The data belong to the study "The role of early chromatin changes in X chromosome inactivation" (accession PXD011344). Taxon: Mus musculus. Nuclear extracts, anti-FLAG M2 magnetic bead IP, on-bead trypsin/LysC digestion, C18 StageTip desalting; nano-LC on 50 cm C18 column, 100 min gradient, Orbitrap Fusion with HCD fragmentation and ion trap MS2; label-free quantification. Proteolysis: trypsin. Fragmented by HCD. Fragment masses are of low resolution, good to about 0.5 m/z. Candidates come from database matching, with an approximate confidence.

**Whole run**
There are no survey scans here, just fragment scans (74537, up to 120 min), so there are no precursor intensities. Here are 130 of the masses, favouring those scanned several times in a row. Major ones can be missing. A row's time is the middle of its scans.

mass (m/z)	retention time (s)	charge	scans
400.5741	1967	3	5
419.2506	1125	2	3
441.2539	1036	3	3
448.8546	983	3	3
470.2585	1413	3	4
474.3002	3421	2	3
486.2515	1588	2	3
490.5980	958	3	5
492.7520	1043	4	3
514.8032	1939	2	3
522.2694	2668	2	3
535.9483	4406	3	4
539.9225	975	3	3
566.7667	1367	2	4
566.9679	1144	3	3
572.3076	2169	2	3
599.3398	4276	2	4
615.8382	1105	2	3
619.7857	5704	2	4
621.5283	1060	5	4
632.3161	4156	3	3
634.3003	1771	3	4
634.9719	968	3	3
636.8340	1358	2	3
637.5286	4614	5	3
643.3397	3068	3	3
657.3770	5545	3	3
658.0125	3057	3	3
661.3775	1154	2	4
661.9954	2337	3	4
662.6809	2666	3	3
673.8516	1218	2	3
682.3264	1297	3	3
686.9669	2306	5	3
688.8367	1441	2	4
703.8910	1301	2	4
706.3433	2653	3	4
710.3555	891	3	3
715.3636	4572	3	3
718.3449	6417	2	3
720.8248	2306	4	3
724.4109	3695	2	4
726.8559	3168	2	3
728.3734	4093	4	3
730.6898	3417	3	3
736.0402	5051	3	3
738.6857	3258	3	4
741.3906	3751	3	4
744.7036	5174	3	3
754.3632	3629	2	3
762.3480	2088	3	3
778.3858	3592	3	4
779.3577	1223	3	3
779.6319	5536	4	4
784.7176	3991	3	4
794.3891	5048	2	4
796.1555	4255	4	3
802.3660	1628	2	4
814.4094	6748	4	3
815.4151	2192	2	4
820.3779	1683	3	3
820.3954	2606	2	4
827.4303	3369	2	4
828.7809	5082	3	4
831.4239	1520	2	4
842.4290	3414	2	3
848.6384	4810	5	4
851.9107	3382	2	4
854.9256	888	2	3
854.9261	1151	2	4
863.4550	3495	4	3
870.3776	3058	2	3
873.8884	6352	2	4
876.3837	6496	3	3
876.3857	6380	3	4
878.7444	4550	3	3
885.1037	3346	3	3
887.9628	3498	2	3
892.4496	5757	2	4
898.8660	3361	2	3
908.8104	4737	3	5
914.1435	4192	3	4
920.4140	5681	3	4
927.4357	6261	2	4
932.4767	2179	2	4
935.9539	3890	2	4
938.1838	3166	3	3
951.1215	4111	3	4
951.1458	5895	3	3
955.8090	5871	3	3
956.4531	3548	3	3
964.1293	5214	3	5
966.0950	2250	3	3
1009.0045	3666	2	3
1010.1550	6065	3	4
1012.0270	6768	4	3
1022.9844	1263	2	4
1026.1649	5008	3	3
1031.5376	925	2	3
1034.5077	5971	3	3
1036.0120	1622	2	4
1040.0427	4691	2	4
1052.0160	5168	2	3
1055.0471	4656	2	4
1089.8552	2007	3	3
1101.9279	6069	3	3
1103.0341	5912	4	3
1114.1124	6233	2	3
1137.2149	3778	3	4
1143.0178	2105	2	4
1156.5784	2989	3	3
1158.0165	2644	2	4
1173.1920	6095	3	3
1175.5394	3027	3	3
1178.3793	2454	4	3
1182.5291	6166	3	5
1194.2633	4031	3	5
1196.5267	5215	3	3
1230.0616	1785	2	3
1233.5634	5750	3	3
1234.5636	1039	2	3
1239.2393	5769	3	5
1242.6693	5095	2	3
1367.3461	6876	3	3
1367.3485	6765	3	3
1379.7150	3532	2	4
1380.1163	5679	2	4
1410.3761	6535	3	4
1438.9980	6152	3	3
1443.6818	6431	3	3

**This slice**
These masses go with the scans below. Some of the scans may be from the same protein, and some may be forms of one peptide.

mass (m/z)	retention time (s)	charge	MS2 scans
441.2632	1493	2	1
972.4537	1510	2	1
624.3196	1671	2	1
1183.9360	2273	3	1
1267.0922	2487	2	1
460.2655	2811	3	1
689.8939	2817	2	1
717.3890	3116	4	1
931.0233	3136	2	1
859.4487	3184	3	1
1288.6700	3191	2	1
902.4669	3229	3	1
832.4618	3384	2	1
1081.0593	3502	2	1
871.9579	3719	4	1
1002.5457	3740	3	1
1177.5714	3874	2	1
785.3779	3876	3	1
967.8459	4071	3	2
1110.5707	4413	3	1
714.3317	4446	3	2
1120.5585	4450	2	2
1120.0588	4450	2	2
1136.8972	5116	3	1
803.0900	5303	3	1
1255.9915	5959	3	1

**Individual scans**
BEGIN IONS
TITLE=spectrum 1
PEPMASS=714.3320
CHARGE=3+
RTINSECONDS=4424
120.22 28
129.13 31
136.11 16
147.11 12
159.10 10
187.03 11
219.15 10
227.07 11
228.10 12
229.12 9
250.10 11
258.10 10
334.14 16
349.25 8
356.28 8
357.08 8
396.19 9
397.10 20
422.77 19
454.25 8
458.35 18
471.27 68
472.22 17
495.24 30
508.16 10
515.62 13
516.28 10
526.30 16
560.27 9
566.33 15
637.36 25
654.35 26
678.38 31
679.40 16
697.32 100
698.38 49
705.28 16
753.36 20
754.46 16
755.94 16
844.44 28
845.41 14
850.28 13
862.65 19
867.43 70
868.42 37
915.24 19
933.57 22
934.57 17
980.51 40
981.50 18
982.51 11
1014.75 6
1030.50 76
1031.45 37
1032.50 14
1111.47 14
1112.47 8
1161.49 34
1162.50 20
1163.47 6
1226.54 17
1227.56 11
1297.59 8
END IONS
Suggested sequence: RQADPEFADMINVQEFCK
Conf.: confident
Protein: Kinesin-like protein KIF23 (Kif23, E9Q5G3)
Labelled peaks: 697.32 b6+ | 1030.50 b9+ | 867.43 y7+ | 471.27 b4+ | 698.38 b6+ 13C | 980.51 y8+ | 868.42 y7+ 13C | 1031.45 b9+ 13C | 1161.49 b10+ | 129.13 a1+ or y1-H2O+ | 120.22 immonium F | 844.44 b7+ | 654.35 y5+ | 397.10 y3+ | 1162.50 b10+ 13C | 753.36 y6+ | 422.77 b7++ | 981.50 y8+ 13C | 458.35 b8++ | 472.22 b4+ 13C | 1226.54 y10+ | 526.30 y4+ | 845.41 b7+ 13C | 1111.47 y9+ | 515.62 b9++ | 147.11 y1+ | 250.10 y2+ | 1227.56 y10+ 13C | 1112.47 y9+ 13C | 454.25 b4-NH3+ | 349.25 b6++ | 356.28 b3+ | 1297.59 y11+

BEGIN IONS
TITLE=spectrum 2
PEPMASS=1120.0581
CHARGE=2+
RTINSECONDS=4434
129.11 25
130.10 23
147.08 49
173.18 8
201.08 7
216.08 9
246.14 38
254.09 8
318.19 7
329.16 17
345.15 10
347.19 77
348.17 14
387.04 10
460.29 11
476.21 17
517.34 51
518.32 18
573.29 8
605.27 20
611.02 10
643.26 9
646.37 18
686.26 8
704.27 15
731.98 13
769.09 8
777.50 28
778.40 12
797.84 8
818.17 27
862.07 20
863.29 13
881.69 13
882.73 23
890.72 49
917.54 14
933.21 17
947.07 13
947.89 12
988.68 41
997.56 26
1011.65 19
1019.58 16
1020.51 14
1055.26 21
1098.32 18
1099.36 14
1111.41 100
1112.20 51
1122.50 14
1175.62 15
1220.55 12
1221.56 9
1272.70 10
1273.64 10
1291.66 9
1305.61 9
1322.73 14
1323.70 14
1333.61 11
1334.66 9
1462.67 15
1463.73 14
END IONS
Suggested sequence: MSQEEVNVFRLEMEGITVK
Conf.: confident
Protein: Probable ATP-dependent RNA helicase DDX46 (Ddx46, Q569Z5)
Labelled peaks: 1111.41 prec-H2O++ | 347.19 y3+ or b3+ | 517.34 y5+ | 890.72 b15++ | 147.08 y1+ | 988.68 b17-H2O++ | 246.14 y2+ | 777.50 y7+ | 818.17 y14++ or b7+ | 997.56 b17++ | 129.11 y1-H2O+ | 882.73 y15++ | 862.07 b14++ | 605.27 b5+ | 518.32 y5+ 13C | 646.37 y6+ | 476.21 b4+ | 329.16 b3-H2O+ | 1019.58 y9+ | 704.27 b6+ | 1462.67 b12+ | 1175.62 y10+ | 1322.73 y11+ | 1463.73 b12+ 13C | 917.54 b8+ | 1323.70 y11+ 13C | 947.07 y16++ or b16++ | 731.98 b12++ | 778.40 y7+ 13C | 1220.55 b10+ | 1333.61 b11+ | 460.29 y4+ | 611.02 b10++ | 1334.66 b11+ 13C | 1221.56 b10+ 13C | 686.26 b6-H2O+ | 797.84 b13++ | 201.08 b2-H2O+

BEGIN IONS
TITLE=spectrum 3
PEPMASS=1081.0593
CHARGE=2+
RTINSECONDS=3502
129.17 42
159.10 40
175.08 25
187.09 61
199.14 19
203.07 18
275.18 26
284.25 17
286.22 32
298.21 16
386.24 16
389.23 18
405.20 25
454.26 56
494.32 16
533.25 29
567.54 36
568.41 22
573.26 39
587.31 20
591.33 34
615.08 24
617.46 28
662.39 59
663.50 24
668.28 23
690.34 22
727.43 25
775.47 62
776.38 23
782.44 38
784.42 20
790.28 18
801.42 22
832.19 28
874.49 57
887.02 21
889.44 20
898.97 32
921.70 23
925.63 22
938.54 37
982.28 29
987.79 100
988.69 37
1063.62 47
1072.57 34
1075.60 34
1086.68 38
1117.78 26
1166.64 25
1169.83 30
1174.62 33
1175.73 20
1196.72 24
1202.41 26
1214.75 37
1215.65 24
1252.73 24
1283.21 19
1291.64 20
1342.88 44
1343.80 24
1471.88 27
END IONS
Suggested sequence: SVVCSDVEQQVIVIEEEKK
Conf.: confident
Protein: Probable ATP-dependent RNA helicase DDX46 (Ddx46, Q569Z5)
Labelled peaks: 987.79 y8+ or y17++ | 775.47 y6+ | 187.09 b2+ | 662.39 y5+ | 874.49 y7+ | 1342.88 y11+ | 129.17 y1-H2O+ | 159.10 a2+ | 573.26 b6-H2O+ | 1086.68 y9+ | 1214.75 y10+ | 938.54 y16++ | 1075.60 b10+ | 591.33 b6+ | 1174.62 b11+ | 286.22 b3+ | 533.25 y4+ | 1471.88 y12+ | 275.18 y2+ | 727.43 y12-H2O++ | 1196.72 y10-H2O+ | 1343.80 y11+ 13C | 1215.65 y10+ 13C | 663.50 y5+ 13C | 776.38 y6+ 13C | 801.42 b8-H2O+ | 690.34 b7+ | 887.02 y15++ | 1175.73 b11+ 13C | 389.23 b4+ | 386.24 y3-H2O+

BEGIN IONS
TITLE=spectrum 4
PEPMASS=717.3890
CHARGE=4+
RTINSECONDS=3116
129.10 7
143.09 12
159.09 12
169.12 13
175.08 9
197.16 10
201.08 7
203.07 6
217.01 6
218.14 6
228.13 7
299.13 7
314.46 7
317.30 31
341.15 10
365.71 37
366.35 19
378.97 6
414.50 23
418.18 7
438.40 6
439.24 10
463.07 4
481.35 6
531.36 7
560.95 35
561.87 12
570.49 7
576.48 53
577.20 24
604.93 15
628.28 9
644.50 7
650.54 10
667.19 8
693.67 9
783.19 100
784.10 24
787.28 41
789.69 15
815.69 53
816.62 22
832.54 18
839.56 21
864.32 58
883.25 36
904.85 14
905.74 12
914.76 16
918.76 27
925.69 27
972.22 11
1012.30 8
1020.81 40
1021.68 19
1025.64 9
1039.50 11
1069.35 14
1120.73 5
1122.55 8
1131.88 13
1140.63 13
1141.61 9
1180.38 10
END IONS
Suggested sequence: GPAGRPPPPPDTPPLSPDGPLRIPASGPR
Conf.: fairly confident
Protein: Krueppel-like factor 2 (Klf2, Q60843)
Labelled peaks: 864.32 y17++ | 815.69 y16++ | 576.48 y17+++ | 1020.81 y20++ | 365.71 b8++ | 560.95 y11++ | 317.30 b7++ | 414.50 b9++ | 914.76 y18++ | 1069.35 y21++ | 1140.63 b12+ | 972.22 y19++ | 1039.50 b11+ | 439.24 b5+ | 175.08 y1+ | 1141.61 b12+ 13C | 1122.55 b12-H2O+ | 1120.73 y11+ | 463.07 b10++

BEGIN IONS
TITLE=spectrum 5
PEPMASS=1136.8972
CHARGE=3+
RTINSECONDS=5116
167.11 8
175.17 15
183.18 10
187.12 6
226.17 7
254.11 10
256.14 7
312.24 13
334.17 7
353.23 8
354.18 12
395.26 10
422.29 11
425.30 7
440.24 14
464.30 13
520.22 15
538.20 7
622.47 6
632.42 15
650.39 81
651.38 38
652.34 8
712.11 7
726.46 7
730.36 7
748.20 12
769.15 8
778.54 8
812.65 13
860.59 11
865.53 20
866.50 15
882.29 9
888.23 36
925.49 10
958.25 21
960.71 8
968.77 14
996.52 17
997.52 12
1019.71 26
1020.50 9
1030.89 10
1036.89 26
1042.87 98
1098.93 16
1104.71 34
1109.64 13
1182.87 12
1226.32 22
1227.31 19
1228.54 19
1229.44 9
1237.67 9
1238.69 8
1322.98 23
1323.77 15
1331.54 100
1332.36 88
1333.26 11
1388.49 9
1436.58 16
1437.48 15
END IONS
Suggested sequence: SVS[+79.9663]PSPLPLSSNNIAQISNGQQLMSQPQLHR
Conf.: fairly confident
Also possible: SVSPS[+79.9663]PLPLSSNNIAQISNGQQLMSQPQLHR [doubtful]
Protein: Kinesin-like protein KIF23 (Kif23, E9Q5G3)
Labelled peaks (best match): 1331.54 y24++ or b26-H3PO4++ | 650.39 y5+ | 651.38 y5+ 13C | 888.23 b18-H3PO4++ or y24+++ | 1104.71 prec-H3PO4+++ | 1226.32 y22++ | 865.53 y7+ | 1228.54 b12-H2O+ | 996.52 y8+ | 1436.58 y26++ | 632.42 y5-H2O+ | 175.17 y1+ | 520.22 b5-H2O+ | 968.77 y17++ | 440.24 b5-H3PO4+ | 1109.64 y9+ | 312.24 y2+ | 812.65 y14++ | 354.18 b3+ | 1182.87 y21++ | 997.52 y8+ 13C | 748.20 b7+ | 860.59 b9-H3PO4+ or y15-NH3++ | 1229.44 b12-H2O+ 13C | 1237.67 y10+ | 1238.69 y10+ 13C | 778.54 y6+ | 769.15 y13++ | 353.23 b4-H3PO4+ | 226.17 b4++ | 730.36 b7-H2O+ | 425.30 y3+ | 712.11 y12++ | 256.14 b3-H3PO4+ | 538.20 b5+ | 187.12 b2+ | 622.47 y16+++

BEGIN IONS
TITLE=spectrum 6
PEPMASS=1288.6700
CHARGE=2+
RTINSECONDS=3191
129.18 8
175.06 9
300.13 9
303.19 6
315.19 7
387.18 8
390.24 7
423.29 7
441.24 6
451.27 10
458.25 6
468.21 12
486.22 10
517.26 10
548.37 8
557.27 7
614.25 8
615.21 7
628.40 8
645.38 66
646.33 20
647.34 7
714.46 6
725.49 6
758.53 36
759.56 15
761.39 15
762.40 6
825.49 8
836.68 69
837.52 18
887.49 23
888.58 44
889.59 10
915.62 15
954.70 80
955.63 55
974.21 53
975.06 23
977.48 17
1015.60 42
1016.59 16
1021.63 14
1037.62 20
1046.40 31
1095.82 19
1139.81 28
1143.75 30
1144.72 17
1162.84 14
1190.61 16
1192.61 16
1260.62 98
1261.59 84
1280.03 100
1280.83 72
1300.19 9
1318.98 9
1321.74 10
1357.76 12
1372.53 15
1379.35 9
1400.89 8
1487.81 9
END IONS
Suggested sequence: GGGQSVQFTDIETLKQELPTGSRK
Conf.: confident
Protein: Kinesin-like protein KIF23 (Kif23, E9Q5G3)
Labelled peaks: 1280.03 prec-H2O++ | 1260.62 y23++ | 645.38 y6+ | 1015.60 y9+ | 758.53 y7+ | 1046.40 y18++ | 1143.75 y10+ | 887.49 y8+ | 646.33 y6+ 13C | 1095.82 y19++ | 977.48 b10+ | 1144.72 y10+ 13C | 1016.59 y9+ 13C | 761.39 b8+ | 759.56 y7+ 13C | 468.21 b6-H2O+ | 1357.76 y12+ | 486.22 b6+ | 300.13 b4+ | 614.25 b7+ | 129.18 y1-H2O+ | 548.37 y5+ | 387.18 b5+ | 628.40 y6-NH3+ | 390.24 y3+ | 458.25 a6+ | 762.40 b8+ 13C | 303.19 y2+

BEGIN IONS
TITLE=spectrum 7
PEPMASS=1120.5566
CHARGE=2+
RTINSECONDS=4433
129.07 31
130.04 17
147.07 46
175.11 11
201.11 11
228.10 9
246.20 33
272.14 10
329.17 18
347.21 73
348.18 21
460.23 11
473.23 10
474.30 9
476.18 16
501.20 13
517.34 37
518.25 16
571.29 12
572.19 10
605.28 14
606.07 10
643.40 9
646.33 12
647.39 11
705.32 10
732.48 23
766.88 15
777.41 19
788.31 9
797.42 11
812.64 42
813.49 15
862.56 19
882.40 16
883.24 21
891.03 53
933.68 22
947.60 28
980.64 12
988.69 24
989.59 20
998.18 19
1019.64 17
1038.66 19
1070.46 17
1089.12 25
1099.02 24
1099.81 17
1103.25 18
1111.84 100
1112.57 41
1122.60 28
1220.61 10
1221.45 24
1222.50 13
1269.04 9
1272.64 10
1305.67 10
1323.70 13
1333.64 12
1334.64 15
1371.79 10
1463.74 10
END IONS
Compared with scan 2, this peptide measures about 1.00 Da heavier. Recurring here: that scan's b14++, b15++, y1+, y2+, y5+, y6+, y7+ and y9+.
Suggested sequence: MSQ[+0.9840]EEVNVFRLEMEGITVK
Conf.: leaning
Also possible: MSQEEVN[+0.9840]VFRLEMEGITVK [doubtful]
Protein: Probable ATP-dependent RNA helicase DDX46 (Ddx46, Q569Z5), if the peptide is right
Labelled peaks (best match): 1111.84 prec-H2O++ | 347.21 y3+ | 891.03 b15++ | 147.07 y1+ | 517.34 y5+ | 246.20 y2+ | 129.07 y1-H2O+ | 1221.45 b10+ | 732.48 b12++ | 862.56 b14++ | 777.41 y7+ | 998.18 b17++ | 329.17 y3-H2O+ | 1019.64 y9+ | 518.25 y5+ 13C | 1334.64 b11+ | 1222.50 b10+ 13C | 646.33 y6+ | 460.23 y4+ or b4-NH3+ | 201.11 b2-H2O+ | 1463.74 b12+ | 705.32 b6+ | 1305.67 y11-NH3+ | 228.10 y2-H2O+

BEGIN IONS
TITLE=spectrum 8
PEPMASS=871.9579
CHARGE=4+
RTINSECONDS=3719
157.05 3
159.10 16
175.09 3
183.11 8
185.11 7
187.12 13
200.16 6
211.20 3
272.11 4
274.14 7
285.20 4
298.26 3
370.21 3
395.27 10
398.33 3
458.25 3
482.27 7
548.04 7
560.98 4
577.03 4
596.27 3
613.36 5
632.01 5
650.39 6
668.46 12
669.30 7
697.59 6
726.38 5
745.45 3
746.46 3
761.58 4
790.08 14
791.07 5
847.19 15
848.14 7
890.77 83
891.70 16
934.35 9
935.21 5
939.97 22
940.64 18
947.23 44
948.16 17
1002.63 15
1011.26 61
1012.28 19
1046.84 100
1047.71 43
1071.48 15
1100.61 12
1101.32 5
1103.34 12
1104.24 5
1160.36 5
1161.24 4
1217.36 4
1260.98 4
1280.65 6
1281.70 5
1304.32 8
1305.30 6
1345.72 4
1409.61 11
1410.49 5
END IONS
Suggested sequence: SVSPSPLPLSSNNIAQISNGQQLMSQPQLHRR
Conf.: confident
Protein: Kinesin-like protein KIF23 (Kif23, E9Q5G3)
Labelled peaks: 1046.84 y18++ or b21++ | 890.77 y15++ | 1011.26 y17++ | 947.23 y16++ | 939.97 y25+++ | 159.10 a2+ | 847.19 y14++ | 1071.48 y29+++ | 790.08 y13++ | 187.12 b2+ | 1103.34 y19++ | 668.46 b7+ | 1100.61 y30+++ | 1409.61 y25++ | 934.35 y7+ | 1304.32 y23++ | 274.14 b3+ | 650.39 b7-H2O+ | 1280.65 b13+ | 1160.36 y20++ | 935.21 y7+ 13C | 1281.70 b13+ 13C | 761.58 y12++ | 1217.36 y21++ | 577.03 y9++ | 1260.98 y22++ | 458.25 b5+ | 175.09 y1+

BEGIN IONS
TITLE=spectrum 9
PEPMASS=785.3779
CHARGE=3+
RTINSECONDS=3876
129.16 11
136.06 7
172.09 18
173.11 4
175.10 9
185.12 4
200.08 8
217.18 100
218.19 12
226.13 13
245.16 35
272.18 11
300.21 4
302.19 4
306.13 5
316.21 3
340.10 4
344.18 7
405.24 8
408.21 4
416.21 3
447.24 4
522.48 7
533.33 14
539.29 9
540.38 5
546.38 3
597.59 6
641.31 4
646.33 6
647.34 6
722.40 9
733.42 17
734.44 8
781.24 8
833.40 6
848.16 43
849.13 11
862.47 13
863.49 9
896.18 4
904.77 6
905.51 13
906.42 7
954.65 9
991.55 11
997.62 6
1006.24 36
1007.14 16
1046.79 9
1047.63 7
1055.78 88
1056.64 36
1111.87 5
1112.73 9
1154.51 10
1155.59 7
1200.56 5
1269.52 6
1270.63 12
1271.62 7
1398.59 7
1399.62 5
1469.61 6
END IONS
Suggested sequence: MIVCVNPKAEDYEESLQVMR
Conf.: confident
Protein: Kinesin-like protein KIF23 (Kif23, E9Q5G3)
Labelled peaks: 217.18 a2+ | 1055.78 y18++ | 848.16 y14++ | 1006.24 y17++ | 245.16 b2+ | 733.42 y6+ | 533.33 y4+ | 862.47 y7+ | 991.55 y8+ | 1154.51 y9+ | 863.49 y7+ 13C | 175.10 y1+ | 954.65 y16++ | 405.24 y3+ | 734.44 y6+ 13C | 136.06 immonium Y | 1398.59 y11+ | 1155.59 y9+ 13C | 344.18 b3+ | 1469.61 y12+ | 1269.52 y10+ | 646.33 y5+ | 1399.62 y11+ 13C | 306.13 y2+ | 1200.56 b11+ | 447.24 b4+ | 316.21 a3+ | 546.38 b5+

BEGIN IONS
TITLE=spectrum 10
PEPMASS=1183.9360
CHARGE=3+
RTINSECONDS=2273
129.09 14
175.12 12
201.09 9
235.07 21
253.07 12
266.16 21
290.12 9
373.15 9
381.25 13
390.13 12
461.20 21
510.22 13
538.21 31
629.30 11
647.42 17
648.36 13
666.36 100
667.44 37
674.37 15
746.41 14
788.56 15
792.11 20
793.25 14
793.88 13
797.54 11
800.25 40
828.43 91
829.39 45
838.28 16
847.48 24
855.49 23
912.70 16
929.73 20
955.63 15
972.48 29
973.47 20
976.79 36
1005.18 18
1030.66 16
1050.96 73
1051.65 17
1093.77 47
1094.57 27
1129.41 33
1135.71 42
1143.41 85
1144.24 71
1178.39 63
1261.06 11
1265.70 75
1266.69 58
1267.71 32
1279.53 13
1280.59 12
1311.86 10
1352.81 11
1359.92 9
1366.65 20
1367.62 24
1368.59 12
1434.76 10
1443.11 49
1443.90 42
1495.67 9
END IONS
Suggested sequence: WVDHKPASNVQTETVMQPHVPHAITVSVANEK
Conf.: fairly confident
Protein: Kinesin-like protein KIF23 (Kif23, E9Q5G3)
Labelled peaks: 666.36 b5+ | 1143.41 b20++ | 1265.70 y12+ | 1050.96 y29+++ | 1178.39 prec-H2O+++ | 1266.69 y12+ 13C | 1443.11 y27++ | 1093.77 b19++ | 1135.71 y21-H2O++ or b31+++ | 800.25 y15++ or y22-H2O+++ | 667.44 b5+ 13C | 976.79 b17++ | 538.21 b4+ | 847.48 y8+ | 461.20 y4+ | 929.73 y17++ | 1005.18 y28+++ | 647.42 y6+ | 912.70 b16++ | 1030.66 b28+++ | 746.41 y7+ | 129.09 y1-H2O+ | 510.22 a4+ | 390.13 y3+ | 797.54 b14++ | 629.30 y6-H2O+ | 1495.67 b27++ | 373.15 a3+ or y3-NH3+

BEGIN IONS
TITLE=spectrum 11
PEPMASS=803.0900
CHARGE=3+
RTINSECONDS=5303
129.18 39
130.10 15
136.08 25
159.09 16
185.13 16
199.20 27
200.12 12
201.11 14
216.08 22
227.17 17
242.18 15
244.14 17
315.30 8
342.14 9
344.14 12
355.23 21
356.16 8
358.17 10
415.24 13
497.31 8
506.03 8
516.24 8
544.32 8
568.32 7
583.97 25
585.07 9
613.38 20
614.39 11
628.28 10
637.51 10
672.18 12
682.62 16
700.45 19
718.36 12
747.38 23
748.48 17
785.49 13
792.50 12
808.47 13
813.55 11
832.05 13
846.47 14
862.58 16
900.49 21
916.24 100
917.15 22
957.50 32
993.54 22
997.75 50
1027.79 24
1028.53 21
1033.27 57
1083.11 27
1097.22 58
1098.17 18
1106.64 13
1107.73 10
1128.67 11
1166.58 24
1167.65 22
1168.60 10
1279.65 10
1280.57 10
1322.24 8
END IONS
Suggested sequence: TSRYETSLLDLVQSLSPNSAPK isolated at M+1
Conf.: confident
Protein: Protein hinderin (Kiaa1328, Q6NZK5)
Labelled peaks: 129.18 y1-H2O+ | 136.08 immonium Y | 583.97 b10++ | 1166.58 b10+ | 1167.65 b10+ 13C | 1028.53 y10+ | 900.49 y9+ | 613.38 y6+ | 700.45 y7+ | 227.17 y2-NH3+ | 244.14 y2+ | 813.55 y8+ | 1280.57 b11+ 13C | 1279.65 b11+ | 506.03 y10-H2O++ | 516.24 y5+ | 315.30 y3+

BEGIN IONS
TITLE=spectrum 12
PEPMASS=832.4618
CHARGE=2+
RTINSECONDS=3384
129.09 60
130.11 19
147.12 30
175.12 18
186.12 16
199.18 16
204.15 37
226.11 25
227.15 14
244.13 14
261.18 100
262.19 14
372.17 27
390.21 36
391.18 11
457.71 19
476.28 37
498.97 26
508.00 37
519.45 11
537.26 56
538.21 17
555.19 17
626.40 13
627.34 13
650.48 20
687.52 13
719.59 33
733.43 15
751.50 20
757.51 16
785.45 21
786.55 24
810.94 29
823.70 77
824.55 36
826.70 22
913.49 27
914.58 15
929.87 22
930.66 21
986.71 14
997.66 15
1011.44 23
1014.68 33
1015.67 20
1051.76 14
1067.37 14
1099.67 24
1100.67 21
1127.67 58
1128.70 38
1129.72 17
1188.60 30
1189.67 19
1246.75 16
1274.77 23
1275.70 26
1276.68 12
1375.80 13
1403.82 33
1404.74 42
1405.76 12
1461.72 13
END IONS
Suggested sequence: FTARPLVQTIFEGGK
Conf.: confident
Protein: Kinesin-like protein KIF2C (Kif2c, Q922S8)
Labelled peaks: 261.18 y3+ | 823.70 prec-H2O++ | 129.09 y1-H2O+ | 1127.67 b10+ | 537.26 y5+ | 1128.70 b10+ 13C | 476.28 b4+ | 508.00 b9++ | 204.15 y2+ | 390.21 y4+ | 1014.68 b9+ | 1403.82 b12+ | 147.12 y1+ | 1188.60 y11+ | 913.49 b8+ | 372.17 y4-H2O+ | 1099.67 a10+ | 1274.77 b11+ | 785.45 b7+ | 650.48 y6+ | 751.50 y7+ | 1015.67 b9+ 13C | 1189.67 y11+ 13C | 538.21 y5+ 13C | 1246.75 a11+ | 757.51 a7+ | 186.12 y2-H2O+ | 733.43 y7-H2O+ | 914.58 b8+ 13C | 244.13 y3-NH3+ | 1375.80 a12+ | 391.18 y4+ 13C

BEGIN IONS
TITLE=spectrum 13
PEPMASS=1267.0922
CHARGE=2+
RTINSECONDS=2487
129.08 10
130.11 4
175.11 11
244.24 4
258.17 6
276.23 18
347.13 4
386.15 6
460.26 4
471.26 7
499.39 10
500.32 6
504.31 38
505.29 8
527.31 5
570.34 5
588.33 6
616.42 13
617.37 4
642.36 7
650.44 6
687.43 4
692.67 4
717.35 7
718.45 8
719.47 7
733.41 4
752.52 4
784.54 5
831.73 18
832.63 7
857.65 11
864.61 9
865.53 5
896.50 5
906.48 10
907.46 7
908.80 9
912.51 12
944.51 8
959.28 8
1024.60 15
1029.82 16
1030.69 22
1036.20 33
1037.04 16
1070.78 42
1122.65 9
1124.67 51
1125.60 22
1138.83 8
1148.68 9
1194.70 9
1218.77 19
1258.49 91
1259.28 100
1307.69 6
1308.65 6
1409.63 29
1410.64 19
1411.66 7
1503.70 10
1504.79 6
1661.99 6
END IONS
Suggested sequence: RSSTLAPAQPDGTESEWTDVETR
Conf.: confident
Protein: Kinesin-like protein KIF23 (Kif23, E9Q5G3)
Labelled peaks: 1258.49 prec-H2O++ | 1124.67 b11+ | 504.31 y4+ | 1409.63 y12+ | 1125.60 b11+ 13C | 1410.64 y12+ 13C | 276.23 y2+ | 616.42 b6+ | 912.51 b9+ | 175.11 y1+ | 129.08 a1+ | 906.48 y7+ | 1122.65 y9+ | 505.29 y4+ 13C | 907.46 y7+ 13C | 588.33 a6+ | 258.17 y2-H2O+ | 784.54 b8+ | 527.31 b5-H2O+ | 617.37 b6+ 13C | 244.24 b2+

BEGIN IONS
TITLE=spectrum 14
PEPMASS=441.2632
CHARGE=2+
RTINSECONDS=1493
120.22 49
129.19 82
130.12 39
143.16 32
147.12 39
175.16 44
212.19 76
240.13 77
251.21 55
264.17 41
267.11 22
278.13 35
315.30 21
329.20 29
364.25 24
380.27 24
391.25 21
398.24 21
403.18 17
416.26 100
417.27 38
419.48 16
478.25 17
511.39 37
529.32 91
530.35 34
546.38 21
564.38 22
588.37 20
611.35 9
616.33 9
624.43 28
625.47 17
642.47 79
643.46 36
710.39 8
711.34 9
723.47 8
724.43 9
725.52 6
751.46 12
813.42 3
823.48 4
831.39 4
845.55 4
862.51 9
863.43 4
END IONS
Suggested sequence: no reliable match

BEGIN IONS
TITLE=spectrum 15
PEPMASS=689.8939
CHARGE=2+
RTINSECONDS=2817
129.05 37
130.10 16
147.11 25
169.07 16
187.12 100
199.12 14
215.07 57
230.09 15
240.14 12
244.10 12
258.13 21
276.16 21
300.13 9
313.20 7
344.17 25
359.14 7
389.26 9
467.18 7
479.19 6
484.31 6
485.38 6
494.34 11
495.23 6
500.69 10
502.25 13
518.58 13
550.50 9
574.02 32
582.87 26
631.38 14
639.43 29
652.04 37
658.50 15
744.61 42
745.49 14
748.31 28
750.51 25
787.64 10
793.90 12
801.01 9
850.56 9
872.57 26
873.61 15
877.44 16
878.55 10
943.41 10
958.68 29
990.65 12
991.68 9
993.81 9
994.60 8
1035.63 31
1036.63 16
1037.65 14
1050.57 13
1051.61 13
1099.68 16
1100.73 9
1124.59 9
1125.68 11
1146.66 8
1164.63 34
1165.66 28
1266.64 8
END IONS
Suggested sequence: TLEYKIEILEK
Conf.: confident
Protein: Kinesin-like protein KIF23 (Kif23, E9Q5G3)
Labelled peaks: 187.12 a2+ | 215.07 b2+ | 744.61 y6+ | 129.05 y1-H2O+ | 1164.63 y9+ | 574.02 y9-H2O++ | 1035.63 y8+ | 639.43 y10++ | 1165.66 y9+ 13C | 748.31 b6+ | 582.87 y9++ | 872.57 y7+ | 344.17 b3+ | 147.11 y1+ | 276.16 y2+ | 258.13 y2-H2O+ | 1036.63 y8+ 13C | 877.44 b7+ | 873.61 y7+ 13C | 745.49 y6+ 13C | 631.38 y5+ | 518.58 y8++ | 502.25 y4+ | 990.65 b8+ | 878.55 b7+ 13C | 389.26 y3+ | 991.68 b8+ 13C | 1146.66 y9-H2O+ | 484.31 y4-H2O+ | 479.19 a4+

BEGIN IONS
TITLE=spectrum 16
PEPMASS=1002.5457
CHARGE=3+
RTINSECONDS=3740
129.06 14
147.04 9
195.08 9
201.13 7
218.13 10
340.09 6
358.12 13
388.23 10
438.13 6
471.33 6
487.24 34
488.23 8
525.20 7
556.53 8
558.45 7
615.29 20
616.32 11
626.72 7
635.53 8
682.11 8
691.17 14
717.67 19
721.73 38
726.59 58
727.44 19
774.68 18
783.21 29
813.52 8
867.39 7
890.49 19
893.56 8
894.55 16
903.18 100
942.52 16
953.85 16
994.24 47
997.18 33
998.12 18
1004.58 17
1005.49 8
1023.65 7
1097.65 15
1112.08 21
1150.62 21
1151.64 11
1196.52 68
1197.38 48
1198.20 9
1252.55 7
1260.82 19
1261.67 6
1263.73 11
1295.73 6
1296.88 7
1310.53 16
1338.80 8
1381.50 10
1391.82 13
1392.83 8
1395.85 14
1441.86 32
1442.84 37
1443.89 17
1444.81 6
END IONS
Suggested sequence: HGYEKPTPIQTQAIPAIMSGRDLIGIAK
Conf.: confident
Protein: Probable ATP-dependent RNA helicase DDX46 (Ddx46, Q569Z5)
Labelled peaks: 1196.52 y23++ or b22++ | 726.59 b13++ | 721.73 y14++ | 487.24 b4+ | 1441.86 y14+ | 783.21 b14++ | 615.29 b5+ | 942.52 y9+ | 691.17 b12++ | 129.06 y1-H2O+ | 358.12 b3+ | 388.23 y4+ | 218.13 y2+ | 147.04 y1+ | 195.08 b2+ | 813.52 y16++ or b7+ | 488.23 b4+ 13C | 893.56 b8-NH3+ | 201.13 y2-NH3+ | 626.72 b11++ | 1252.55 b11+ | 340.09 b3-H2O+

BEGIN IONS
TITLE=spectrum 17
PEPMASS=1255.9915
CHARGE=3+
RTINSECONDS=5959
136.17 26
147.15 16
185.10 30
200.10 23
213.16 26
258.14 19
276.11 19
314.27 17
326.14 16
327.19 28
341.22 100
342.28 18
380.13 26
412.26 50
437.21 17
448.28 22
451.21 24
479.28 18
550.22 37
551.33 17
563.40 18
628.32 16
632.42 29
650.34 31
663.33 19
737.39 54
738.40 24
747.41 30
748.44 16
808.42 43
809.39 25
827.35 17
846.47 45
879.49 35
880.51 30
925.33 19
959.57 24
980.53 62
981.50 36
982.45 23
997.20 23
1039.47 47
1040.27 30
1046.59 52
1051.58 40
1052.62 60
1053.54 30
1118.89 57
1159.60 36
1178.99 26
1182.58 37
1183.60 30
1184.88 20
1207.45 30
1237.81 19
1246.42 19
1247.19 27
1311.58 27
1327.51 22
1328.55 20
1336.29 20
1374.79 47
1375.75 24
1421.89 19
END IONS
Suggested sequence: LVQAPLDADGDNVLQEKEQITISQLSLVDLAGSER isolated at M+1
Conf.: fairly confident
Protein: Kinesin-like protein KIF23 (Kif23, E9Q5G3)
Labelled peaks: 341.22 b3+ | 980.53 b10+ | 1118.89 y31+++ | 737.39 b7+ | 1046.59 y10+ | 412.26 b4+ | 1374.79 y13+ | 846.47 y8+ | 808.42 b8+ | 1159.60 y11+ | 981.50 b10+ 13C | 747.41 y7+ | 185.10 a2+ | 632.42 y6+ | 213.16 b2+ | 809.39 b8+ 13C | 1375.75 y13+ 13C | 738.40 b7+ 13C | 959.57 y9+ | 448.28 y4+ | 1421.89 y26++ or b14+ | 748.44 y7+ 13C

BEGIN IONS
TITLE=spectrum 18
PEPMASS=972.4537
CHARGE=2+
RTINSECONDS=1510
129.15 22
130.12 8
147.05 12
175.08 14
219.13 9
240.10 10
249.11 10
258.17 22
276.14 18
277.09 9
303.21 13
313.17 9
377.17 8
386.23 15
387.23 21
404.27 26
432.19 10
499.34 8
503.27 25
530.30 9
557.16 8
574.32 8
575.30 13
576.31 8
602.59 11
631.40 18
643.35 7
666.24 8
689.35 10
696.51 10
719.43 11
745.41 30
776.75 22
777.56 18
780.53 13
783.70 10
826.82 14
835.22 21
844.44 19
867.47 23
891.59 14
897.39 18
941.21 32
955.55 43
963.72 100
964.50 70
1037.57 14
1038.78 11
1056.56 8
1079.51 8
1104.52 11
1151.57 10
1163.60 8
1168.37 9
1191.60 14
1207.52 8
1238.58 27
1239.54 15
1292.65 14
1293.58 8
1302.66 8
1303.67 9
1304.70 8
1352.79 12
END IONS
Suggested sequence: EFDNSLSNKENYVQEK
Conf.: confident
Protein: Kinesin-like protein KIF23 (Kif23, E9Q5G3)
Labelled peaks: 963.72 prec-H2O++ | 1238.58 y10+ | 404.27 y3+ | 503.27 y4+ | 129.15 y1-H2O+ | 258.17 y2-H2O+ | 387.23 y3-NH3+ | 276.14 y2+ | 386.23 y3-H2O+ | 1239.54 y10+ 13C | 1037.57 y8+ | 575.30 b5-H2O+ | 780.53 y6+ | 147.05 y1+ | 1151.57 y9+ | 689.35 b6-NH3+ | 249.11 a2+ | 277.09 b2+ | 666.24 y5+

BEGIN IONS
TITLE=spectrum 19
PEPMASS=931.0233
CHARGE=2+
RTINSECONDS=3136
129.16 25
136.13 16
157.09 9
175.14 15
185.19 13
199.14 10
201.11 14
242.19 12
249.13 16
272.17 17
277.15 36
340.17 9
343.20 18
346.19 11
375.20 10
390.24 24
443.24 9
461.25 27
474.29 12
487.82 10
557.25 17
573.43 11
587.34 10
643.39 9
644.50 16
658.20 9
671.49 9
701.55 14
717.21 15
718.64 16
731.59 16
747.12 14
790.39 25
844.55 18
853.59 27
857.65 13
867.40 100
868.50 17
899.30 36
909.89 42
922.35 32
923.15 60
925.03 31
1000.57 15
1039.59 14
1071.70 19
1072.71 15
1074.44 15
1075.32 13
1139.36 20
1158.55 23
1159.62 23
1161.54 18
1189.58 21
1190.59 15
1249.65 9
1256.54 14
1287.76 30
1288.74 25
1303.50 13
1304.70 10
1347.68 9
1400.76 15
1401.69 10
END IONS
Suggested sequence: IYLAIESANELAVQKAK
Conf.: confident
Protein: Probable ATP-dependent RNA helicase DDX46 (Ddx46, Q569Z5)
Labelled peaks: 277.15 b2+ | 922.35 prec-H2O++ | 1287.76 y12+ | 461.25 b4+ | 129.16 y1-H2O+ | 790.39 b7+ | 390.24 b3+ | 1158.55 y11+ | 1071.70 y10+ | 136.13 immonium Y | 644.50 y6+ | 249.13 a2+ | 1000.57 y9+ | 1400.76 y13+ | 1072.71 y10+ 13C | 201.11 y2-NH3+ | 474.29 y4+ | 573.43 y5+ | 346.19 y3+ | 1401.69 y13+ 13C | 443.24 b4-H2O+

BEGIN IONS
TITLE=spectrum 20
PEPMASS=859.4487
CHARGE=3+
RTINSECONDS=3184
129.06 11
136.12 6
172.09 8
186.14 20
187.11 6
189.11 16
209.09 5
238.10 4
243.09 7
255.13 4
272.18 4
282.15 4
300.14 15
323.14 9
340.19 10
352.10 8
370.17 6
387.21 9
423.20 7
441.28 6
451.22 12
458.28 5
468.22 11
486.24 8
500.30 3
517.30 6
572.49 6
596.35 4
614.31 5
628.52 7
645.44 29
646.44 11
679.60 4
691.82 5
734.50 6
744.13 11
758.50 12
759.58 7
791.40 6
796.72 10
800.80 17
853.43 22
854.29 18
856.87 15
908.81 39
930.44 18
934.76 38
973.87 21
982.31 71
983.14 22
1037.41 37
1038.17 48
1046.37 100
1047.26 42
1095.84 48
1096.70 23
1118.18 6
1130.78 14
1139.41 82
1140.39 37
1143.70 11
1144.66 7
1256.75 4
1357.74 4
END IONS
Same neutral mass as scan 6, at another charge and at about the same time. Recurring here: that scan's b6+, b7+, y6+, y7+, y10+, y12+, y18++ and y19++.
Suggested sequence: GGGQSVQFTDIETLKQELPTGSRK
Conf.: confident
Protein: Kinesin-like protein KIF23 (Kif23, E9Q5G3)
Labelled peaks: 1046.37 y18++ | 1139.41 y20++ | 982.31 y17++ | 1095.84 y19++ | 908.81 y16++ | 645.44 y6+ | 800.80 y14++ | 300.14 b4+ | 758.50 y7+ | 129.06 y1-H2O+ | 744.13 y13++ | 646.44 y6+ 13C | 468.22 b6-H2O+ | 1143.70 y10+ | 323.14 y6++ | 387.21 b5+ | 172.09 b3+ | 486.24 b6+ | 759.58 y7+ 13C | 1144.66 y10+ 13C | 370.17 b5-NH3+ | 458.28 a6+ | 614.31 b7+ | 1357.74 y12+ | 272.18 a4+ | 679.60 y12++ | 596.35 b7-H2O+ | 1256.75 y11+ | 282.15 b4-H2O+

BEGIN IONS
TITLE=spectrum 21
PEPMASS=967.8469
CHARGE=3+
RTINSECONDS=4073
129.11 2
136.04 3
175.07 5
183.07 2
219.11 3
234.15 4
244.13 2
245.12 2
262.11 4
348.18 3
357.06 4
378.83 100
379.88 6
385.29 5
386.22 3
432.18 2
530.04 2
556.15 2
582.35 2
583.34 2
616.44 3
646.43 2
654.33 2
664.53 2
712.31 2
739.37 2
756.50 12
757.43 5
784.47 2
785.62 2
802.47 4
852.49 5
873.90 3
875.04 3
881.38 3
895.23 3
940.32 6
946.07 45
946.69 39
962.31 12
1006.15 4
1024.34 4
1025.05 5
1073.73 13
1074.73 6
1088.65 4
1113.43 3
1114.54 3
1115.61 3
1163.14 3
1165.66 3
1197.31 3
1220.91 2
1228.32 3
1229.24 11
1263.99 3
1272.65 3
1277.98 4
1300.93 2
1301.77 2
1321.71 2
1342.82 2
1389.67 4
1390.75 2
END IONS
Suggested sequence: FAEVTQEVEVARPVDKVIC[+31.9898]GLTPGRR
Conf.: tentative
Protein: Kinesin-like protein KIF23 (Kif23, E9Q5G3), if the peptide is right
Labelled peaks: 378.83 y7++ | 1073.73 b19++ | 756.50 y7+ | 962.31 prec-H2O+++ | 175.07 y1+ | 757.43 y7+ 13C | 1006.15 b18++ | 616.44 y11++ | 348.18 b3+ | 1115.61 b10-NH3+ | 219.11 b2+ | 1228.32 y22++ | 785.62 y21+++ | 739.37 y7-NH3+

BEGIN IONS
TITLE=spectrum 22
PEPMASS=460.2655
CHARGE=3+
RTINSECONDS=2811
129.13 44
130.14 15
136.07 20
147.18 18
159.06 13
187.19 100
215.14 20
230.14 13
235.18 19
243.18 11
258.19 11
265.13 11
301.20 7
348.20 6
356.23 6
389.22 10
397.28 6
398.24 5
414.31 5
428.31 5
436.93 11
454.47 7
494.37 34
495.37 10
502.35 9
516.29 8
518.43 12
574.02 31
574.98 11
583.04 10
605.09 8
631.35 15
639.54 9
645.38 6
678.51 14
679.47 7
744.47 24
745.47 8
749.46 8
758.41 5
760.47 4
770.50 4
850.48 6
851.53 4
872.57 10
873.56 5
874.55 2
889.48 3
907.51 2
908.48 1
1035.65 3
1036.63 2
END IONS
Same neutral mass as scan 15, in a different charge state and at about the same time. Recurring here: that scan's y4+, y5+, y6+, y7+, y8+, y8++, y9++ and y10++.
Suggested sequence: TLEYKIEILEK
Conf.: confident
Protein: Kinesin-like protein KIF23 (Kif23, E9Q5G3)
Labelled peaks: 187.19 a2+ | 129.13 y1-H2O+ | 574.02 y9-H2O++ | 744.47 y6+ | 136.07 immonium Y | 215.14 b2+ | 147.18 y1+ | 631.35 y5+ | 518.43 y8++ | 258.19 y2-H2O+ | 436.93 y7++ | 872.57 y7+ | 583.04 y9++ | 389.22 y3+ | 502.35 y4+ | 639.54 y10++ | 745.47 y6+ 13C | 454.47 prec-H2O+++ | 873.56 y7+ 13C | 1035.65 y8+ | 1036.63 y8+ 13C

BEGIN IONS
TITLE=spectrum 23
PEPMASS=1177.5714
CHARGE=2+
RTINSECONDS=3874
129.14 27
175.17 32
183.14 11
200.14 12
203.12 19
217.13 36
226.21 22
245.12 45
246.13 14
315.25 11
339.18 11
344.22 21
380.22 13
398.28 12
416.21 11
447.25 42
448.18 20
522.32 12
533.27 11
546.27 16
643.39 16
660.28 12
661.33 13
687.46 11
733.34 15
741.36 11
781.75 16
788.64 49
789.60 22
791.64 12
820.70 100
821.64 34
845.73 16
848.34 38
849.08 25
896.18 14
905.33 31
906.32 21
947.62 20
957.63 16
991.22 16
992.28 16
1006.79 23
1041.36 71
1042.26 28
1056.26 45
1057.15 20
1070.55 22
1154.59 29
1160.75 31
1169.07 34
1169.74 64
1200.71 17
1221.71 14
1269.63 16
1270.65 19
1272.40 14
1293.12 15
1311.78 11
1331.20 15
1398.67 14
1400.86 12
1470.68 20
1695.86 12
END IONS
The same neutral mass as scan 9, at another charge and at about the same time. Recurring here: that scan's b11+, y1+, y4+, y6+, y9+, y10+, y11+ and y14++.
Suggested sequence: MIVCVNPKAEDYEESLQVMR
Conf.: fairly confident
Protein: Kinesin-like protein KIF23 (Kif23, E9Q5G3)
Labelled peaks: 245.12 b2+ | 447.25 b4+ | 848.34 y14++ | 217.13 a2+ | 175.17 y1+ | 905.33 y15++ | 1154.59 y9+ | 344.22 b3+ | 1200.71 b11+ | 546.27 b5+ | 1269.63 y10+ | 643.39 b6-NH3+ | 733.34 y6+ | 1398.67 y11+ | 660.28 b6+ | 533.27 y4+

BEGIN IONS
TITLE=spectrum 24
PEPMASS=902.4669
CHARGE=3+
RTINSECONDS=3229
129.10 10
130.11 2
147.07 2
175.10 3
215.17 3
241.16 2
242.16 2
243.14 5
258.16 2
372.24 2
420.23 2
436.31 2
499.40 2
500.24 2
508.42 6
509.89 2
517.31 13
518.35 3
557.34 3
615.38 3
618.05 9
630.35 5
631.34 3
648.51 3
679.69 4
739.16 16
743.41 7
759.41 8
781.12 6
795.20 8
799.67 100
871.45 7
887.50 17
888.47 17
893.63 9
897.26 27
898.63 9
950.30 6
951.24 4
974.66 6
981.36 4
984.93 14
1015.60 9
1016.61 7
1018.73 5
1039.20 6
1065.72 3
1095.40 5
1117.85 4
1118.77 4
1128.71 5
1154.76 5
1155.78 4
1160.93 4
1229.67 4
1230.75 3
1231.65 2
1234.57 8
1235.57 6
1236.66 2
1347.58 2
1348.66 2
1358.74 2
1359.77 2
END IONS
Suggested sequence: TRGGGQSVQFTDIETLKQELPTGSR
Conf.: confident
Protein: Kinesin-like protein KIF23 (Kif23, E9Q5G3)
Labelled peaks: 887.50 y8+ | 739.16 b14++ | 517.31 y5+ | 1015.60 y9+ | 618.05 b12++ | 759.41 y7+ | 1234.57 b12+ | 871.45 b9+ | 743.41 b8+ | 1016.61 y9+ 13C | 1235.57 b12+ 13C | 508.42 y9++ | 630.35 y6+ | 1128.71 y10+ | 1229.67 y11+ | 215.17 b5++ | 1230.75 y11+ 13C | 615.38 y11++ | 518.35 y5+ 13C | 557.34 b6+ | 175.10 y1+ | 509.89 b10++ | 500.24 y5-NH3+ | 258.16 b2+ | 1358.74 y12+ | 420.23 y4+ | 372.24 b4+

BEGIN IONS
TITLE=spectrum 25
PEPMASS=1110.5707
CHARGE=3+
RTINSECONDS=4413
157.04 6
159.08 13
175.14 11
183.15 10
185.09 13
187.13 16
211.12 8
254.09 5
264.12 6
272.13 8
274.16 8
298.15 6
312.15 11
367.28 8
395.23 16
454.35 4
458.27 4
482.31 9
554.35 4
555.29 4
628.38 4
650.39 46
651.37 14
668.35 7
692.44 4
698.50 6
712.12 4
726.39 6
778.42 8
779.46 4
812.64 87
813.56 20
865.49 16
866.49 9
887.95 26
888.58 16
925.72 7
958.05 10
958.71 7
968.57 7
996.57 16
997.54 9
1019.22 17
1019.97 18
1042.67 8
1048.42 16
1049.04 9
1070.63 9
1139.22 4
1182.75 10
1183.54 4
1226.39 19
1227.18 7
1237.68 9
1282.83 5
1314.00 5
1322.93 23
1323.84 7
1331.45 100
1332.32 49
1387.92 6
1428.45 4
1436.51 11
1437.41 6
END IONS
Suggested sequence: SVSPSPLPLSSNNIAQISNGQQLMSQPQLHR isolated at M+1
Conf.: tentative
Also possible: SVSPSPLPLSSNNIAQISN[+0.9840]GQQLMSQPQLHR [doubtful]; SVSPSPLPLSSN[+0.9840]NIAQISNGQQLMSQPQLHR [doubtful]; SVSPSPLPLSSNN[+0.9840]IAQISNGQQLMSQPQLHR [doubtful]
Protein: Kinesin-like protein KIF23 (Kif23, E9Q5G3), if the peptide is right
Labelled peaks (best match): 1331.45 y24++ | 812.64 y14++ | 650.39 y5+ | 887.95 b18-H2O++ or y24+++ | 1226.39 y22++ | 1019.22 y28+++ | 865.49 y7+ | 996.57 y8+ | 187.13 b2+ | 1048.42 y29+++ | 651.37 y5+ 13C | 159.08 a2+ | 1436.51 y26++ | 312.15 y2+ | 175.14 y1+ | 958.05 y26+++ | 1182.75 y21++ | 866.49 y7+ 13C | 1237.68 y10+ | 997.54 y8+ 13C | 778.42 y6+ | 274.16 b3+ | 668.35 b7+ | 968.57 y17++ | 1387.92 y25++ | 1282.83 y23++ | 555.29 b6+ | 458.27 b5+ | 712.12 y12++ | 779.46 y6+ 13C | 1139.22 y20++

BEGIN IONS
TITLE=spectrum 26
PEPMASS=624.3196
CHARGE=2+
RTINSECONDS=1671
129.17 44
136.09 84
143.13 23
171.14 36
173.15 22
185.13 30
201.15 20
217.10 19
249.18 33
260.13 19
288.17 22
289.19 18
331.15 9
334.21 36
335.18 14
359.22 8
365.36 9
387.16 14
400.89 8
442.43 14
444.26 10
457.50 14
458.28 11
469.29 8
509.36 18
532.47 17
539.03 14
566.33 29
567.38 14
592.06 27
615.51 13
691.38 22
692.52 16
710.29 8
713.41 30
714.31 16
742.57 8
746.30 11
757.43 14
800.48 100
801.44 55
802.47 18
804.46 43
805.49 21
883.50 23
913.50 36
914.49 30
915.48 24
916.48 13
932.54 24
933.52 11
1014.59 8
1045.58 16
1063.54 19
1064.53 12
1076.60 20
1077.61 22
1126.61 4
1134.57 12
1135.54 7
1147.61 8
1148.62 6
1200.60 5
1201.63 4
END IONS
Suggested sequence: LAMQLEEQASK
Conf.: fairly confident
Protein: Kinesin-like protein KIF2C (Kif2c, Q922S8)
Labelled peaks: 129.17 y1-H2O+ | 804.46 y7+ | 185.13 b2+ | 932.54 y8+ | 691.38 y6+ | 288.17 a3+ or y3-NH3+ | 805.49 y7+ 13C | 217.10 y2-NH3+ | 1063.54 y9+ | 532.47 y9++ | 1045.58 y9-H2O+ | 615.51 prec-H2O++ | 1064.53 y9+ 13C | 1134.57 y10+ | 933.52 y8+ 13C | 444.26 b4+ | 1014.59 b9+ | 1135.54 y10+ 13C

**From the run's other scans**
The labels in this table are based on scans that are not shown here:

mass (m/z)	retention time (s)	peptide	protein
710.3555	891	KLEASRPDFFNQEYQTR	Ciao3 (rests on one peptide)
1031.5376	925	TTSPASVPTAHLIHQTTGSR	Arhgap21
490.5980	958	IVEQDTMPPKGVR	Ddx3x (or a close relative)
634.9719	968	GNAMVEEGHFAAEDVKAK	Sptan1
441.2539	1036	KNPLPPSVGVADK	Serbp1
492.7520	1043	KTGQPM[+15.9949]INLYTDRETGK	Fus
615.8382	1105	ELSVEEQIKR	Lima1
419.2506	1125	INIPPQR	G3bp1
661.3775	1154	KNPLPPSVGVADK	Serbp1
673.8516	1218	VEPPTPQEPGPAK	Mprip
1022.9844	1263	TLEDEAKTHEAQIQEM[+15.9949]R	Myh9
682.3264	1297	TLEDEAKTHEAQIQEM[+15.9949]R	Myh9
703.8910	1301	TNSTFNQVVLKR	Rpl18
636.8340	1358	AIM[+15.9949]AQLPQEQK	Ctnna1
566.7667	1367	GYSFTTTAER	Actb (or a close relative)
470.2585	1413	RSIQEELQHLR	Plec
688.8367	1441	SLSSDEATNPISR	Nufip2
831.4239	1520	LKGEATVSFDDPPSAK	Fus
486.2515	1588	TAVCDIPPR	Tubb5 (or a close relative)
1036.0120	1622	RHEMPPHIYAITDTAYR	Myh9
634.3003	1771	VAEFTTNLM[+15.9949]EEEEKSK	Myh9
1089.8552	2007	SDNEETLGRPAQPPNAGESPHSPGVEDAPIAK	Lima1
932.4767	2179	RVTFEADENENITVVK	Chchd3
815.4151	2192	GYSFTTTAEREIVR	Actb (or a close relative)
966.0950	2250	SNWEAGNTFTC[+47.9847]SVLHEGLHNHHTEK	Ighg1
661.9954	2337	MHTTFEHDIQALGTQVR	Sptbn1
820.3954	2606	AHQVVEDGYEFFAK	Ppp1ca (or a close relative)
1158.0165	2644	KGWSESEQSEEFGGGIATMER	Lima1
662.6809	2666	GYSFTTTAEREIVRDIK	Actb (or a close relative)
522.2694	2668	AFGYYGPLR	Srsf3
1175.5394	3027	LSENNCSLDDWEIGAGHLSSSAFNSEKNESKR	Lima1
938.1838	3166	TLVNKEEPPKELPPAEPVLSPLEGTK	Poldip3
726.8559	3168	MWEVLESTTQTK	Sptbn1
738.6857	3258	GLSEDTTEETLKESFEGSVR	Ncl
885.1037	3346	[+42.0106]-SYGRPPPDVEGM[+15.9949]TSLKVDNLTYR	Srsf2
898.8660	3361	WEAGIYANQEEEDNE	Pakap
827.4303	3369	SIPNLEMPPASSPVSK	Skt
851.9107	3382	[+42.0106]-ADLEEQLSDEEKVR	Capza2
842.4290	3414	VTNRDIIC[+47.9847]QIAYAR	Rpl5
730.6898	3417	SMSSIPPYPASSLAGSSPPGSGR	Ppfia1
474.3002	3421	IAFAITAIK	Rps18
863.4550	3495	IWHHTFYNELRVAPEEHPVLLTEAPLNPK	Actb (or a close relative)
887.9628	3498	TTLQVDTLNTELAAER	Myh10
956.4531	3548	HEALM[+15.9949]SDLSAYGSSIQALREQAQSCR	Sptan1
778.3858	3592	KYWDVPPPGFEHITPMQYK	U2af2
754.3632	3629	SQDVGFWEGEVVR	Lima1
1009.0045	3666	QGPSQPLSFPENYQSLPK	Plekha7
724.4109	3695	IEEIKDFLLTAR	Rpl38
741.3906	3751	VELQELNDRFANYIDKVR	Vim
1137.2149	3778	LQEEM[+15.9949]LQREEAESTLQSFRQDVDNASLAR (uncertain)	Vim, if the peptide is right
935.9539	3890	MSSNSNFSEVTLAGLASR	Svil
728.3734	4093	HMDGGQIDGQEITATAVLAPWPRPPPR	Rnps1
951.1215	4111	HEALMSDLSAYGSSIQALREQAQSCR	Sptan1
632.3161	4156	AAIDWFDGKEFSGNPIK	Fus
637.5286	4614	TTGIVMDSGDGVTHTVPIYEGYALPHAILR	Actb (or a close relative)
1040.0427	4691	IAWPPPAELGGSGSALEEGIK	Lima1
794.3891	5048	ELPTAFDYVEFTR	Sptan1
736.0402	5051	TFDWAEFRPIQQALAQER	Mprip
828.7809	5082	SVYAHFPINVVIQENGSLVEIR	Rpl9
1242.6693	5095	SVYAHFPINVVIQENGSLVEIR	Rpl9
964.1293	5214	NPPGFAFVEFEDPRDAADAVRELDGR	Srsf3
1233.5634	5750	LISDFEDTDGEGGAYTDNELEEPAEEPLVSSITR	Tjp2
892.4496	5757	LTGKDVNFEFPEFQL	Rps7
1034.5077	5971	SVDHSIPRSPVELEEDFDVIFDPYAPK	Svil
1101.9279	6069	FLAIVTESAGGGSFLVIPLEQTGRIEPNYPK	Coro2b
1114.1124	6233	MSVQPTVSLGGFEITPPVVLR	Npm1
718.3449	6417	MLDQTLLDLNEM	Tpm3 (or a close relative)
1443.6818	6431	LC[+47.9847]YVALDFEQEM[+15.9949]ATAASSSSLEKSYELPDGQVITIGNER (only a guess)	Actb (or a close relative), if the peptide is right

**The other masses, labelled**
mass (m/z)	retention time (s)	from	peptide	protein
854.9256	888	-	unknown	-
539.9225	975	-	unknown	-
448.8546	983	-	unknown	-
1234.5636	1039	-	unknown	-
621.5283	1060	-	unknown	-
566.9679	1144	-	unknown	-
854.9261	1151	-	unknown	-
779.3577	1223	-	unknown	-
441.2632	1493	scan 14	unknown	-
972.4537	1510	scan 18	EFDNSLSNKENYVQEK	Kif23
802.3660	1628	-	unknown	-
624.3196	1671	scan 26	LAMQLEEQASK	Kif2c
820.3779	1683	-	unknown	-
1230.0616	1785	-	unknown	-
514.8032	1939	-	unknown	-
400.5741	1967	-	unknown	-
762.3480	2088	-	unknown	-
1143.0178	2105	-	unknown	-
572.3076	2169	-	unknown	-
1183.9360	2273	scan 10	WVDHKPASNVQTETVMQPHVPHAITVSVANEK	Kif23
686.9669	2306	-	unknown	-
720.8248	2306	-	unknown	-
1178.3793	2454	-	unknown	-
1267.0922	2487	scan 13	RSSTLAPAQPDGTESEWTDVETR	Kif23
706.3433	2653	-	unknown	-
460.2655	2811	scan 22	TLEYKIEILEK	Kif23
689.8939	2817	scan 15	TLEYKIEILEK	Kif23
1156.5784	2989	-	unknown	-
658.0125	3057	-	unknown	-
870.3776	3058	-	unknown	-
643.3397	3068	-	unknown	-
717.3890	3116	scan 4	GPAGRPPPPPDTPPLSPDGPLRIPASGPR	Klf2
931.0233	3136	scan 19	IYLAIESANELAVQKAK	Ddx46
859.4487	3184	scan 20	GGGQSVQFTDIETLKQELPTGSRK	Kif23
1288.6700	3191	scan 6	GGGQSVQFTDIETLKQELPTGSRK	Kif23
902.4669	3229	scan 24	TRGGGQSVQFTDIETLKQELPTGSR	Kif23
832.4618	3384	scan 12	FTARPLVQTIFEGGK	Kif2c
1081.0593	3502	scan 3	SVVCSDVEQQVIVIEEEKK	Ddx46
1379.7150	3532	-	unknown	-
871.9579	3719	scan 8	SVSPSPLPLSSNNIAQISNGQQLMSQPQLHRR	Kif23
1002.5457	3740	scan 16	HGYEKPTPIQTQAIPAIMSGRDLIGIAK	Ddx46
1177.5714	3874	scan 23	MIVCVNPKAEDYEESLQVMR	Kif23
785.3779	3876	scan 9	MIVCVNPKAEDYEESLQVMR	Kif23
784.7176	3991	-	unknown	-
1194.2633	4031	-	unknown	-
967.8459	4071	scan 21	FAEVTQEVEVARPVDKVIC[+31.9898]GLTPGRR (only a guess)	Kif23, if the peptide is right
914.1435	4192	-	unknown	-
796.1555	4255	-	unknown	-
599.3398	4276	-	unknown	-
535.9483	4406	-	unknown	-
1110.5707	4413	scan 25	SVSPSPLPLSSNNIAQISNGQQLMSQPQLHR isolated at M+1 (only a guess)	Kif23, if the peptide is right
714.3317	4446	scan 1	RQADPEFADMINVQEFCK	Kif23
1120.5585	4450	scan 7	MSQ[+0.9840]EEVNVFRLEMEGITVK (uncertain)	Ddx46, if the peptide is right
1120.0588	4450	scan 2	MSQEEVNVFRLEMEGITVK	Ddx46
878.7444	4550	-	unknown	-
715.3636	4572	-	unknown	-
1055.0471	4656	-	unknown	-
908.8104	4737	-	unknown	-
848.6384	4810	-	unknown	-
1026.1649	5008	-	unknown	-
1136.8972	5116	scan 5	SVS[+79.9663]PSPLPLSSNNIAQISNGQQLMSQPQLHR (site uncertain)	Kif23
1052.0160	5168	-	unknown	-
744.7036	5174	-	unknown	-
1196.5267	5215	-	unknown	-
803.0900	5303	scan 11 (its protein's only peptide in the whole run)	TSRYETSLLDLVQSLSPNSAPK isolated at M+1	Kiaa1328 (rests on one peptide)
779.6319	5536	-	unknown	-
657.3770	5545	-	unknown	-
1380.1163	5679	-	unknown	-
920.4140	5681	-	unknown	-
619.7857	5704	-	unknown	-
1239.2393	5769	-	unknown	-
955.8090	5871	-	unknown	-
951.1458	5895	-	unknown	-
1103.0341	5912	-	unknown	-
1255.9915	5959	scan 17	LVQAPLDADGDNVLQEKEQITISQLSLVDLAGSER isolated at M+1	Kif23
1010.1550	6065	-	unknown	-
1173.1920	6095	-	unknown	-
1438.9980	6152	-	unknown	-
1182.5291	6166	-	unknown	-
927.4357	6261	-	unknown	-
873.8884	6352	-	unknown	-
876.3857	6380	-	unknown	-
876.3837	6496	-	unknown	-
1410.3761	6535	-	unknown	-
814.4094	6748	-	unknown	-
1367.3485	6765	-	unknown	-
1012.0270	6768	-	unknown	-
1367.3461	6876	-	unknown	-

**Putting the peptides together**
- Scans 1, 5, 6, 8, 9, 10, 13, 15, 17, 18, 20, 22, 23 and 24: 11 peptides of Kinesin-like protein KIF23 (Kif23, E9Q5G3). These scans cover residues 189-206, 309-343, 409-428, 529-544, 568-578, 683-714, 812-843, 876-901 and 903-925 of its 953 residues. Scans 21 and 25 may belong here too.
- Scans 2, 3, 16 and 19: 4 peptides of Probable ATP-dependent RNA helicase DDX46 (Ddx46, Q569Z5). These scans cover residues 345-363, 390-417, 587-605 and 987-1003 of its 1032 residues. Scan 7 may belong here too.
- Scans 12 and 26: 2 peptides of Kinesin-like protein KIF2C (Kif2c, Q922S8). These scans cover residues 323-337 and 702-712 of its 721 residues.